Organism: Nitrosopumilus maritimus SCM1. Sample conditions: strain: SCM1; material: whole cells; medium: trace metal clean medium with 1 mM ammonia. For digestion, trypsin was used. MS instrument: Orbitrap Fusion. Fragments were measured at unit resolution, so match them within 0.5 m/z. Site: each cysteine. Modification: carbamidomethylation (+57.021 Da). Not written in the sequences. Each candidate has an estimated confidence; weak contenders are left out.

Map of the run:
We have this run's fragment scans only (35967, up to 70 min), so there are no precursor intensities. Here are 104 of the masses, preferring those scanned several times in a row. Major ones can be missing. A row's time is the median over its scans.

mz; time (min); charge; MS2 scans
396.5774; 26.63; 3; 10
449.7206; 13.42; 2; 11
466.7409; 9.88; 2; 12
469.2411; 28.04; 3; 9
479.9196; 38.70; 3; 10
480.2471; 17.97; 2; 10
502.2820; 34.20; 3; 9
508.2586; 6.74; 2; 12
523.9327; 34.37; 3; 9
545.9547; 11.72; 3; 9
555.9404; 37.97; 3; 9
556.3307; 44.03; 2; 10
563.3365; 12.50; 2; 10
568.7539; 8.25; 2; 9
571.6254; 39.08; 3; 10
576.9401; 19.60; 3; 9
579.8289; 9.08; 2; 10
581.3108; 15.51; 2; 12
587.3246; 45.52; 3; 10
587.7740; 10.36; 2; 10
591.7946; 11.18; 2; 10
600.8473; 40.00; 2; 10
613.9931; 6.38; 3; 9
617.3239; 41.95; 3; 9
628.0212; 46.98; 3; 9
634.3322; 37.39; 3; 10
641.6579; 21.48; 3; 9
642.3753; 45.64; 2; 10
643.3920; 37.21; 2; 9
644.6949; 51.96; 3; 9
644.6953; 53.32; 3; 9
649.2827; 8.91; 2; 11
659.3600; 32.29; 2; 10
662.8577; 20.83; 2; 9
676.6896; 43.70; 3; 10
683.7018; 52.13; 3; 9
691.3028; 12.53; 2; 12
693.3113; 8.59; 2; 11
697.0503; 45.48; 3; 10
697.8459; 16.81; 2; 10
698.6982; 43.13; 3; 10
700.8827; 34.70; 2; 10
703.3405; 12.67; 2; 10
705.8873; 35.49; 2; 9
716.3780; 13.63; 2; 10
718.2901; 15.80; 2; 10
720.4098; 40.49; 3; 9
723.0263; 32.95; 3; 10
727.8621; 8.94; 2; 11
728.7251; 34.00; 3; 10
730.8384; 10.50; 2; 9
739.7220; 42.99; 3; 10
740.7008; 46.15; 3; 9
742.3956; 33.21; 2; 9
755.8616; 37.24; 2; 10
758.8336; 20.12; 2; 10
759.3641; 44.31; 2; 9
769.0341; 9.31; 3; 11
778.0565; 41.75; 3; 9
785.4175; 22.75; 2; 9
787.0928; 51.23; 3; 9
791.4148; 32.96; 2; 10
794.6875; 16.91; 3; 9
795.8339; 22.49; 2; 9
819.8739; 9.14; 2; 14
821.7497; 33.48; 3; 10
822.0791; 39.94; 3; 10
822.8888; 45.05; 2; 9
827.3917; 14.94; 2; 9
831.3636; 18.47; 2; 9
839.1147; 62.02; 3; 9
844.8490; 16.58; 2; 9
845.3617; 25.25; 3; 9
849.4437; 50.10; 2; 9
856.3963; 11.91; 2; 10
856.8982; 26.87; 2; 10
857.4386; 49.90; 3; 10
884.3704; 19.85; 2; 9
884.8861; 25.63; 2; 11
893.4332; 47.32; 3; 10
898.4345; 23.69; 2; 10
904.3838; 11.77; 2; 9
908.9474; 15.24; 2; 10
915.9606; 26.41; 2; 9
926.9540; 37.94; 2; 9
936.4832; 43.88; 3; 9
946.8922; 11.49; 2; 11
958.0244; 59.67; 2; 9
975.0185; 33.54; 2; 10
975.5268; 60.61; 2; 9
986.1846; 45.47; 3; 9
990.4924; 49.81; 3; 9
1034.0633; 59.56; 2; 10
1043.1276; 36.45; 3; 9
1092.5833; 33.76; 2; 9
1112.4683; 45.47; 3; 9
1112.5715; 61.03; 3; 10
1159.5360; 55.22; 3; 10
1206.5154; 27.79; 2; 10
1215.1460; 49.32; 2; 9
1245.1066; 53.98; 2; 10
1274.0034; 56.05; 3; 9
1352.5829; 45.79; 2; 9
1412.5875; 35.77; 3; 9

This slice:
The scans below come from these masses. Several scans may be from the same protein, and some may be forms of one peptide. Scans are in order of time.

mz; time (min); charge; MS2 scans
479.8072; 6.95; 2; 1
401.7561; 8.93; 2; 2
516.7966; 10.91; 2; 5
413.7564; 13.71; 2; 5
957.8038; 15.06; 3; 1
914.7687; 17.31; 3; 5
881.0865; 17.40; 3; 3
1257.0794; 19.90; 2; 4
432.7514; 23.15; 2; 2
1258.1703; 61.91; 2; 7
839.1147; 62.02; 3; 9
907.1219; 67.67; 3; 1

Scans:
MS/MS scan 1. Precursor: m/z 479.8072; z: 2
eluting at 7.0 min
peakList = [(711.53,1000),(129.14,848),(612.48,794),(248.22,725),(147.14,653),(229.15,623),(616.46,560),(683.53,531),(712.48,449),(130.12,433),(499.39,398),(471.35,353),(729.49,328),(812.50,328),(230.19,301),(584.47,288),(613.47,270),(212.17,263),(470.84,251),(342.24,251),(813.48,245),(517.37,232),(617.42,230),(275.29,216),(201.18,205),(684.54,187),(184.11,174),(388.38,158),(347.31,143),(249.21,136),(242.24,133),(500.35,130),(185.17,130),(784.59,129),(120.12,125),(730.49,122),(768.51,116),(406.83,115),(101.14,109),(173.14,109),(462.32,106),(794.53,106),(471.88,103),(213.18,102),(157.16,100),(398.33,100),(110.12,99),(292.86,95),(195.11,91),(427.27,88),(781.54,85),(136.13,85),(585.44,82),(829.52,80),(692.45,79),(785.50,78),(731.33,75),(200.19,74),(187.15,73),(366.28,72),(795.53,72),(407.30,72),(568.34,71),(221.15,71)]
Ions assigned:
  147.14 y1
  248.22 y2
  347.31 y3
  398.33 b3
  499.39 b4
  612.48 b5
  711.53 b6
  812.50 b7
  794.53 b7-H2O
  129.14 a1
  242.24 a2
  584.47 a5
  784.59 y7-H2O or a7
  470.84 parent-H2O(2+)
  500.35 b4 iso1
  613.47 b5 iso1
  712.48 b6 iso1
Possible sequences:
- RLQTIVTK (prob. 0.99)

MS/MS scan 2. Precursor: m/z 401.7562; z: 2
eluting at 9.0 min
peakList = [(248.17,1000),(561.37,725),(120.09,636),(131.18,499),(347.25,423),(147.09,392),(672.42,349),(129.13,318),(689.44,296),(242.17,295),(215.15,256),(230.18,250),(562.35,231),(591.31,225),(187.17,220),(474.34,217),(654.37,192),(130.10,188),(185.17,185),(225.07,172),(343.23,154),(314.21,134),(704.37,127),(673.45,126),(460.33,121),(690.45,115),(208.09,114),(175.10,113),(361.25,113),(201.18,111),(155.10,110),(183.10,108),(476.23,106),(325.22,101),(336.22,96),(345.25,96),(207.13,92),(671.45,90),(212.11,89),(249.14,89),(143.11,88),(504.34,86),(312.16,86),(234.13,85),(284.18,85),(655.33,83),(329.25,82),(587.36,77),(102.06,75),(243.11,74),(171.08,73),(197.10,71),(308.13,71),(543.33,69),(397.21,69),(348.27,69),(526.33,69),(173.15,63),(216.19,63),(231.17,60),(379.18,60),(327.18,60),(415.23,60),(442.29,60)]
Compared with scan 1, this peptide measures about 156.10 Da lighter. Shared peaks include scan 1's y1, y2 and y3. Shifted by that mass: scan 1's b3 to 242.17 (b2 here), b4 to 343.23 (b3 here).
Ions assigned:
  147.09 y1
  248.17 y2
  347.25 y3
  460.33 y4
  561.37 y5
  689.44 y6
  345.25 y6(2+)
  242.17 b2
  343.23 b3
  129.13 y1-H2O
  230.18 y2-H2O
  329.25 y3-H2O
  442.29 y4-H2O
  543.33 y5-H2O
  671.45 y6-H2O
  672.42 y6-NH3
  225.07 b2-NH3
  325.22 b3-H2O
  562.35 y5 iso1
  673.45 y6-NH3 iso1
  690.45 y6 iso1
Possible sequences:
- LQTIVTK (prob. 0.99)

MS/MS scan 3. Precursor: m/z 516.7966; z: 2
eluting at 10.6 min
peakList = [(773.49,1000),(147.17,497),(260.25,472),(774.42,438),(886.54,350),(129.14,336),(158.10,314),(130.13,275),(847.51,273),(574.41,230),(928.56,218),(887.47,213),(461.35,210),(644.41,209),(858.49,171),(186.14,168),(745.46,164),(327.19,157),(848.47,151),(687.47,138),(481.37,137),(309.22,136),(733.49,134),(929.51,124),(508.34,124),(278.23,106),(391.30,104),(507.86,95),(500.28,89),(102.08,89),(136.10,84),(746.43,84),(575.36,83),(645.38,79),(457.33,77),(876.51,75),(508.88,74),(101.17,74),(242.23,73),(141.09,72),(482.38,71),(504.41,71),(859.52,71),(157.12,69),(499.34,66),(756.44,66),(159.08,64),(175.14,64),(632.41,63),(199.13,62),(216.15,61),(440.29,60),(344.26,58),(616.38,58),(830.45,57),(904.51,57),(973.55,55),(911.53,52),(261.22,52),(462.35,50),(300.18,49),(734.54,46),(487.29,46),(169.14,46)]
Ions assigned:
  147.17 y1
  260.25 y2
  876.51 y7
  481.37 b4
  644.41 b5
  773.49 b6
  886.54 b7
  242.23 y2-H2O
  756.44 b6-NH3
  129.14 a1
  616.38 a5
  745.46 a6
  858.49 y7-H2O or a7
  507.86 parent-H2O(2+)
  136.10 imm(Y)
  645.38 b5 iso1
  774.42 b6 iso1
  887.47 b7 iso1
Possible sequences:
- RPLNYELK (prob. 0.99)

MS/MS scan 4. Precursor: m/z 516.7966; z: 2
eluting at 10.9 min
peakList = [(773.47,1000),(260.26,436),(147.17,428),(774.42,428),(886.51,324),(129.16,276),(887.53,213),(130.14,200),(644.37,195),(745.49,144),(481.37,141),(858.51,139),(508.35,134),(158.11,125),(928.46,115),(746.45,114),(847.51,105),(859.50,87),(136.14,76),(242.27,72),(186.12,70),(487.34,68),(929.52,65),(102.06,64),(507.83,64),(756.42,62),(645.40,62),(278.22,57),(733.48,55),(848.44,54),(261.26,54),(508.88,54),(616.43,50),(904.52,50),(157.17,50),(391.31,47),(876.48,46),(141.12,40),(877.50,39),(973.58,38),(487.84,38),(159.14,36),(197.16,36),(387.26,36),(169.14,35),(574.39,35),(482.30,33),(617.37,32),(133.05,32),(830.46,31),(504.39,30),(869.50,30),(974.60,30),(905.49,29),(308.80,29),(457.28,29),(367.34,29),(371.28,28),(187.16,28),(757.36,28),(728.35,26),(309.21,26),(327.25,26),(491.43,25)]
The same precursor as scan 3 and at about the same time. Recurring here: scan 3's b4, b5, b6, b7, y1, y2 and y7.
Ions assigned:
  147.17 y1
  260.26 y2
  876.48 y7
  367.34 b3
  481.37 b4
  644.37 b5
  773.47 b6
  886.51 b7
  242.27 y2-H2O
  371.28 y3-H2O
  756.42 b6-NH3
  869.50 b7-NH3
  616.43 a5
  745.49 a6
  129.16 a1 or y1-H2O
  858.51 y7-H2O or a7
  507.83 parent-H2O(2+)
  136.14 imm(Y)
  482.30 b4 iso1
  645.40 b5 iso1
  757.36 b6-NH3 iso1
  774.42 b6 iso1
  887.53 b7 iso1
Possible sequences:
- RPLNYELK (prob. 0.99)

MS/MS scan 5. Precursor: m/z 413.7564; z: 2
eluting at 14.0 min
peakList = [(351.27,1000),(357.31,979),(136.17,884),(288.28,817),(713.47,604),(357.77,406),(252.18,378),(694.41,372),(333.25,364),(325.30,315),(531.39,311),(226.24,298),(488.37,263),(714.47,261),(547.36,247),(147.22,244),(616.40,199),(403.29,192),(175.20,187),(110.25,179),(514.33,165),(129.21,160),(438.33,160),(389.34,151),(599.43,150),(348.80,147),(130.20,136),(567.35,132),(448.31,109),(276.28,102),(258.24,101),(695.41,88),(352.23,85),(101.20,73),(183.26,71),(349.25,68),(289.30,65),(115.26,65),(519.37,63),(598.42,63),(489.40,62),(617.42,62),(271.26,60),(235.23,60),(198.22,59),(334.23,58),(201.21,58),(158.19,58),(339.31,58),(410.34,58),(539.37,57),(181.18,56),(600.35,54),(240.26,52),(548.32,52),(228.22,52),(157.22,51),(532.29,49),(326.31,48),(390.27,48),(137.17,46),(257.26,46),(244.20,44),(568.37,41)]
Ions assigned:
  147.22 y1
  276.28 y2
  389.34 y3
  488.37 y4
  616.40 y5
  713.47 y6
  357.31 y6(2+)
  339.31 b3
  438.33 b4
  129.21 y1-H2O
  258.24 y2-H2O
  598.42 y5-H2O
  599.43 y5-NH3
  183.26 a2
  410.34 a4
  390.27 y3 iso1
  489.40 y4 iso1
  600.35 y5-NH3 iso1
  617.42 y5 iso1
  714.47 y6 iso1
Possible sequences:
- IPQVLEK (prob. 0.99)

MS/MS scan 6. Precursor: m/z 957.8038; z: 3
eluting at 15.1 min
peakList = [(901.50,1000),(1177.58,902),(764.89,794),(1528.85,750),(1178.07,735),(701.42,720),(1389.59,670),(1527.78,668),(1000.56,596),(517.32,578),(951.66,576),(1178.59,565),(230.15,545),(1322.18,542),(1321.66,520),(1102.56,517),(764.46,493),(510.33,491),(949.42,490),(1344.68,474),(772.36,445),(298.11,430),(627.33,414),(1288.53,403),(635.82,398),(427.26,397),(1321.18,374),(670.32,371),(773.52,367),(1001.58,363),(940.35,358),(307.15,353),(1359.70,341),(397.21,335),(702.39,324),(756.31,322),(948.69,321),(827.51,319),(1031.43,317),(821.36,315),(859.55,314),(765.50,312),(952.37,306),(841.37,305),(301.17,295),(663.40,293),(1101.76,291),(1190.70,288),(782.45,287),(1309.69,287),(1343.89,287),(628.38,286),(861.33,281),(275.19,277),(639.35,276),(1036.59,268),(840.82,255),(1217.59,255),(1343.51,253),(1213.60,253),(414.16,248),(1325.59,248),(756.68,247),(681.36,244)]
Ions assigned:
  275.19 y2
  701.42 y6
  772.36 y7
  901.50 y8
  1000.56 y9
  1101.76 y10
  1359.70 y12
  1527.78 y14
  764.46 y14(2+)
  510.33 y14(3+)
  1177.58 y22(2+)
  1321.18 y25(2+)
  230.15 b2
  517.32 b5
  756.31 b15(2+)
  821.36 b16(2+)
  1325.59 b13-H2O
  663.40 b13-H2O(2+)
  951.66 parent-H2O(3+)
  702.39 y6 iso1
  1001.58 y9 iso1
  1528.85 y14 iso1
Possible sequences:
- TKSEAPAEETVEAPAEETVEAPAEEKK selected as M+1 (prob. 0.90)

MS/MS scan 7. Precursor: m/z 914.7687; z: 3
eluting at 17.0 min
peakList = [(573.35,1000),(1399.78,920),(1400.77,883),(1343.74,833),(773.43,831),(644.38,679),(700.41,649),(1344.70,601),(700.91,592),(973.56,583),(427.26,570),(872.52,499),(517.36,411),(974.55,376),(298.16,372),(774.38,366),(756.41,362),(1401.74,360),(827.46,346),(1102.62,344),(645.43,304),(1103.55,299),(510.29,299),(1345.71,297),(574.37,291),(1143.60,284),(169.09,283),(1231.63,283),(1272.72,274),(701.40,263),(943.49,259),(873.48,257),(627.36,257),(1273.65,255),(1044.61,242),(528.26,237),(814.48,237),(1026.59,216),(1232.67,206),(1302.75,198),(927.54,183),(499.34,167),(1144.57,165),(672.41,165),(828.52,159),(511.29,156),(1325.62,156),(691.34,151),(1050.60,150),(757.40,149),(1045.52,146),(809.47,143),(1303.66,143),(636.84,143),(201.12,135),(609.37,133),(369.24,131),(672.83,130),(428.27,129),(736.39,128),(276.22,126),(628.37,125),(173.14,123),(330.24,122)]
Ions assigned:
  276.22 y2
  573.35 y5
  644.38 y6
  773.43 y7
  872.52 y8
  973.56 y9
  1102.62 y10
  1231.63 y11
  1302.75 y12
  1399.78 y13
  700.41 y13(2+)
  517.36 b5
  814.48 b8
  943.49 b9
  1044.61 b10
  1143.60 b11
  1272.72 b12
  636.84 b12(2+)
  1343.74 b13
  672.41 b13(2+)
  756.41 b15(2+)
  627.36 y6-NH3
  499.34 b5-H2O
  1026.59 b10-H2O
  574.37 y5 iso1
  628.37 y6-NH3 iso1
  645.43 y6 iso1
  774.38 y7 iso1
  873.48 y8 iso1
  974.55 y9 iso1
  1045.52 b10 iso1
  1103.55 y10 iso1
  1144.57 b11 iso1
  1232.67 y11 iso1
  1273.65 b12 iso1
  1303.66 y12 iso1
  1344.70 b13 iso1
  1400.77 y13 iso1
Possible sequences:
- TKSEAPAEETVEAPAEETVEAPAEEK (prob. 0.99)

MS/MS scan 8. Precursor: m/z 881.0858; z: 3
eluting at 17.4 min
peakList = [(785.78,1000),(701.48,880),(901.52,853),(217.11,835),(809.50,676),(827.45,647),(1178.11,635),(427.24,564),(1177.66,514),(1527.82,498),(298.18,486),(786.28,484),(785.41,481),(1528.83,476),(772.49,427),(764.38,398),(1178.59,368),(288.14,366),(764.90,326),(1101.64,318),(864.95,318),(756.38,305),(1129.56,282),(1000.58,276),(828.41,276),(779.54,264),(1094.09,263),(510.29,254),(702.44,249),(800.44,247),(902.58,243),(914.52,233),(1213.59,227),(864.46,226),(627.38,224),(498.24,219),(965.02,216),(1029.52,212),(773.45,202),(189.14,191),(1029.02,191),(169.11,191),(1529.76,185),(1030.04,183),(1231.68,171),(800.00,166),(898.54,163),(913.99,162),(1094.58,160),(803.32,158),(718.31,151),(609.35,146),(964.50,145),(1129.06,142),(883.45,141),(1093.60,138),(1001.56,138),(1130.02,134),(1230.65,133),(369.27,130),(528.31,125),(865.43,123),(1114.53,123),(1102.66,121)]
Ions assigned:
  701.48 y6
  772.49 y7
  901.52 y8
  1000.58 y9
  1101.64 y10
  1230.65 y11
  1527.82 y14
  764.38 y14(2+)
  510.29 y14(3+)
  800.00 y15(2+)
  864.46 y16(2+)
  913.99 y17(2+)
  964.50 y18(2+)
  1029.02 y19(2+)
  1093.60 y20(2+)
  1129.06 y21(2+)
  1177.66 y22(2+)
  785.78 y22(3+)
  809.50 y23(3+)
  217.11 b2
  288.14 b3
  1114.53 b11
  883.45 y8-H2O
  189.14 a2
  702.44 y6 iso1
  773.45 y7 iso1
  902.58 y8 iso1
  1001.56 y9 iso1
  1102.66 y10 iso1
  1528.83 y14 iso1
Possible sequences:
- SEAPAEETVEAPAEETVEAPAEEKK (prob. 0.99)

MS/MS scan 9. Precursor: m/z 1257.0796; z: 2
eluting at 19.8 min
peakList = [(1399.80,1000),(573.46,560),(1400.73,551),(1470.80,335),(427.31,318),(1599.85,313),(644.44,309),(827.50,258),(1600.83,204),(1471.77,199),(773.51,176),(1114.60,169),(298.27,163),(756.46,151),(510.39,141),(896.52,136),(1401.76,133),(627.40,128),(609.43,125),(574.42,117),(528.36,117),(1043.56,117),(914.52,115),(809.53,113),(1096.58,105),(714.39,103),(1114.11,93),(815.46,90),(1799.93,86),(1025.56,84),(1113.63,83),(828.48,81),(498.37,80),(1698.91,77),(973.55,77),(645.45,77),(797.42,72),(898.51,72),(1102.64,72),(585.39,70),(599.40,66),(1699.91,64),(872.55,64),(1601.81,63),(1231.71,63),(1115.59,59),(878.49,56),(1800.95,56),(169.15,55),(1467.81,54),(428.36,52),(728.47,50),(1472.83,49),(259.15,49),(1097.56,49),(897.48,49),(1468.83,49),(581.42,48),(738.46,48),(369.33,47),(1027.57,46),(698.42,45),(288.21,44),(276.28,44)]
Compared with scan 8, this peptide measures about 128.09 Da lighter. Recurring here: scan 8's b3 and b11. Shifted by that mass: that scan's y6 to 573.46 (y5 here), y7 to 644.44 (y6 here), y8 to 773.51 (y7 here), y9 to 872.55 (y8 here), y10 to 973.55 (y9 here).
Ions assigned:
  276.28 y2
  573.46 y5
  644.44 y6
  773.51 y7
  872.55 y8
  973.55 y9
  1102.64 y10
  1231.71 y11
  1399.80 y13
  1470.80 y14
  1599.85 y15
  1698.91 y16
  1799.93 y17
  1113.63 y21(2+)
  288.21 b3
  585.39 b6
  714.39 b7
  815.46 b8
  914.52 b9
  1043.56 b10
  1114.60 b11
  259.15 y2-NH3
  627.40 y6-NH3
  756.46 y7-NH3
  797.42 b8-H2O
  896.52 b9-H2O
  1025.56 b10-H2O
  1096.58 b11-H2O
  574.42 y5 iso1
  645.45 y6 iso1
  1115.59 b11 iso1
  1400.73 y13 iso1
  1471.77 y14 iso1
  1600.83 y15 iso1
  1699.91 y16 iso1
  1800.95 y17 iso1
Possible sequences:
- SEAPAEETVEAPAEETVEAPAEEK (prob. 0.99)

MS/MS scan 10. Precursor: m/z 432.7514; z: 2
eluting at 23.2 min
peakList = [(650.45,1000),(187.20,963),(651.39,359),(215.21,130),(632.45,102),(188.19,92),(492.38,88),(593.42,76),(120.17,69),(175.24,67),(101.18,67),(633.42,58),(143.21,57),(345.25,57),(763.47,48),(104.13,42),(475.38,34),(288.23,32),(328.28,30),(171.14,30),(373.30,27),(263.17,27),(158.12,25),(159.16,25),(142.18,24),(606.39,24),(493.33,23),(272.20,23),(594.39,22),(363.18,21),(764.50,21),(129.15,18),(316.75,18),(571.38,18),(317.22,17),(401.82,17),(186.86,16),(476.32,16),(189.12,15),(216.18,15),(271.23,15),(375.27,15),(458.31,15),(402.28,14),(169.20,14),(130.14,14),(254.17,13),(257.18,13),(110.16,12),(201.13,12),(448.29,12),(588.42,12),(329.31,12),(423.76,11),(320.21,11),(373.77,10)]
Ions assigned:
  175.24 y1
  288.23 y2
  345.25 y3
  492.38 y4
  593.42 y5
  650.45 y6
  763.47 y7
  215.21 b2
  272.20 b3
  373.30 b4
  158.12 y1-NH3
  328.28 y3-NH3
  475.38 y4-NH3
  632.45 y6-H2O
  187.20 a2
  120.17 imm(F)
  493.33 y4 iso1
  594.39 y5 iso1
  651.39 y6 iso1
  764.50 y7 iso1
Possible sequences:
- TLGTFGLR (prob. 0.99)

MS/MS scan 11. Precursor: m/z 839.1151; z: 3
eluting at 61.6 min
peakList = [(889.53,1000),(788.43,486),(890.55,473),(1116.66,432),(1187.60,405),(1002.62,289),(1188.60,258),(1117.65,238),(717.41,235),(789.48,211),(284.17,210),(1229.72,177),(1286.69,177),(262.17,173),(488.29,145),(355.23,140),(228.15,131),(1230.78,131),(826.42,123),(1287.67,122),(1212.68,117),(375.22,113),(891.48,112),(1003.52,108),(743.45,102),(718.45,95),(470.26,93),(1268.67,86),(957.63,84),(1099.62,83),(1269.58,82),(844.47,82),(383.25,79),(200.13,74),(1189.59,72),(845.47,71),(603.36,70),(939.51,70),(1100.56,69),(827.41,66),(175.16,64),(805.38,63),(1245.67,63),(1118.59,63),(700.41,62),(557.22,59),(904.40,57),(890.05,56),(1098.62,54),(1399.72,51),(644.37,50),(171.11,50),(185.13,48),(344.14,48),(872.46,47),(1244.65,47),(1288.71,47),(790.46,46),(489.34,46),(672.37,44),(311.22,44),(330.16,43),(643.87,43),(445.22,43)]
Ions assigned:
  175.16 y1
  262.17 y2
  375.22 y3
  488.29 y4
  603.36 y5
  717.41 y6
  788.43 y7
  889.53 y8
  445.22 y8(2+)
  1002.62 y9
  1116.66 y10
  1229.72 y11
  171.11 b2
  284.17 b3
  383.25 b4
  557.22 b6
  672.37 b7
  743.45 b8
  844.47 b9
  957.63 b10
  1187.60 b12
  1286.69 b13
  643.87 b13(2+)
  1399.72 b14
  872.46 y8-NH3
  1098.62 y10-H2O
  1099.62 y10-NH3
  1212.68 y11-NH3
  826.42 b9-H2O
  939.51 b10-H2O
  1268.67 b13-H2O
  355.23 a4
  470.26 b5 or y4-H2O
  489.34 y4 iso1
  718.45 y6 iso1
  789.48 y7 iso1
  827.41 b9-H2O iso1
  1003.52 y9 iso1
  1100.56 y10-NH3 iso1
  1117.65 y10 iso1
  1188.60 b12 iso1
  1230.78 y11 iso1
  1269.58 b13-H2O iso1
  1287.67 b13 iso1
Possible sequences:
- IGLVSSDATLDDVLNLTANDLLSR (prob. 0.99)

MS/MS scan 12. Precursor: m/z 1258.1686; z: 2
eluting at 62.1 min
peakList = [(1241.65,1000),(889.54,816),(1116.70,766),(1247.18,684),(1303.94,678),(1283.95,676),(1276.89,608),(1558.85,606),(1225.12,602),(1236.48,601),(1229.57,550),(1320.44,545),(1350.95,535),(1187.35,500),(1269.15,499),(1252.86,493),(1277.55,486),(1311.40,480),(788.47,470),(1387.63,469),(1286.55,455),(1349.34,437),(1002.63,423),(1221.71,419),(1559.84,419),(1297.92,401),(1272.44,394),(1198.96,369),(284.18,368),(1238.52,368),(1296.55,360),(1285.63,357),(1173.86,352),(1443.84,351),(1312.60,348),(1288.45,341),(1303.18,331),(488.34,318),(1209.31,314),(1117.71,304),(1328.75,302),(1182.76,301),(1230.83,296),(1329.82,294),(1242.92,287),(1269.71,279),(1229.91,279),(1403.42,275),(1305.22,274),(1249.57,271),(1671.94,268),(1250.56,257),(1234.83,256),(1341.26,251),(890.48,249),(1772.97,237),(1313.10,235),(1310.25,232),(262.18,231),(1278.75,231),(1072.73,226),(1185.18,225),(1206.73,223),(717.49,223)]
The same neutral mass as scan 11, at another charge and at about the same time. Recurring here: that scan's y2, y4, y6, y7, y8, y9, y10 and y11.
Ions assigned:
  262.18 y2
  488.34 y4
  717.49 y6
  788.47 y7
  889.54 y8
  1002.63 y9
  1116.70 y10
  1229.91 y11
  1328.75 y12
  1443.84 y13
  1558.85 y14
  1671.94 y15
  1772.97 y16
  284.18 b3
  1072.73 b11
  1286.55 b13
  1269.71 b13-NH3
  890.48 y8 iso1
  1117.71 y10 iso1
  1329.82 y12 iso1
  1559.84 y14 iso1
Possible sequences:
- IGLVSSDATLDDVLNLTANDLLSR (prob. 0.99)

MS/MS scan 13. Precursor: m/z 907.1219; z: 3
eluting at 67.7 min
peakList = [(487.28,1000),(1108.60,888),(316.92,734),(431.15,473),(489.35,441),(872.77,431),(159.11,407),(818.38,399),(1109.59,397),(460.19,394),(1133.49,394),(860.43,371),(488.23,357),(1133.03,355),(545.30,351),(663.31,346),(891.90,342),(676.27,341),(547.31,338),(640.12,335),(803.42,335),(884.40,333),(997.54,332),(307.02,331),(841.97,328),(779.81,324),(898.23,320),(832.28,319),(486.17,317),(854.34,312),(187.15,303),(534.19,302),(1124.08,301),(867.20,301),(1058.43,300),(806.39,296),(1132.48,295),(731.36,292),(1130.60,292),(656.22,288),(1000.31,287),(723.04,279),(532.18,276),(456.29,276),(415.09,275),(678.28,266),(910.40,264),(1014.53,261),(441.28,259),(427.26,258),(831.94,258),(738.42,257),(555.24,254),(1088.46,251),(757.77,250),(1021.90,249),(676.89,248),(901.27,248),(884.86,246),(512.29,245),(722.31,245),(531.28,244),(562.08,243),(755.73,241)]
Ions assigned:
  460.19 y4
  531.28 y5
  678.28 y6
  1133.03 y20(2+)
  755.73 y20(3+)
  456.29 b4
  803.42 b7
  731.36 b13(2+)
  1021.90 b18(2+)
  1130.60 b20(2+)
  910.40 y8-H2O
  722.31 b13-H2O(2+)
  901.27 parent-H2O(3+)
Possible sequences:
- KVDIPSYTVTVEEENSIHFAPESK (prob. 0.90)

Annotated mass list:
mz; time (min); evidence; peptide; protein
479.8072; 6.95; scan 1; RLQTIVTK; rps4
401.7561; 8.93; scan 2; LQTIVTK; rps4
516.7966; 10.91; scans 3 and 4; RPLNYELK; rps4
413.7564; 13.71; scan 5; IPQVLEK; rps4
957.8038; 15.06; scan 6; TKSEAPAEETVEAPAEETVEAPAEEKK selected as M+1; rps4
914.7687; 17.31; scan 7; TKSEAPAEETVEAPAEETVEAPAEEK; rps4
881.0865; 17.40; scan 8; SEAPAEETVEAPAEETVEAPAEEKK; rps4
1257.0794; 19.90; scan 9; SEAPAEETVEAPAEETVEAPAEEK; rps4
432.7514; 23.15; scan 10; TLGTFGLR; rps4
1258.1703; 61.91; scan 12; IGLVSSDATLDDVLNLTANDLLSR; rps4
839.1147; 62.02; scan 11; IGLVSSDATLDDVLNLTANDLLSR; rps4
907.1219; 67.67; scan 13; KVDIPSYTVTVEEENSIHFAPESK; rps4

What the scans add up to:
- Scans 1, 2, 3, 4, 5, 6, 7, 8, 9, 10, 11, 12 and 13: 11 peptides of Small ribosomal subunit protein uS4 (rps4, A9A436). These scans cover residues 16-23, 29-36, 80-111 and 136-193 of its 201 residues.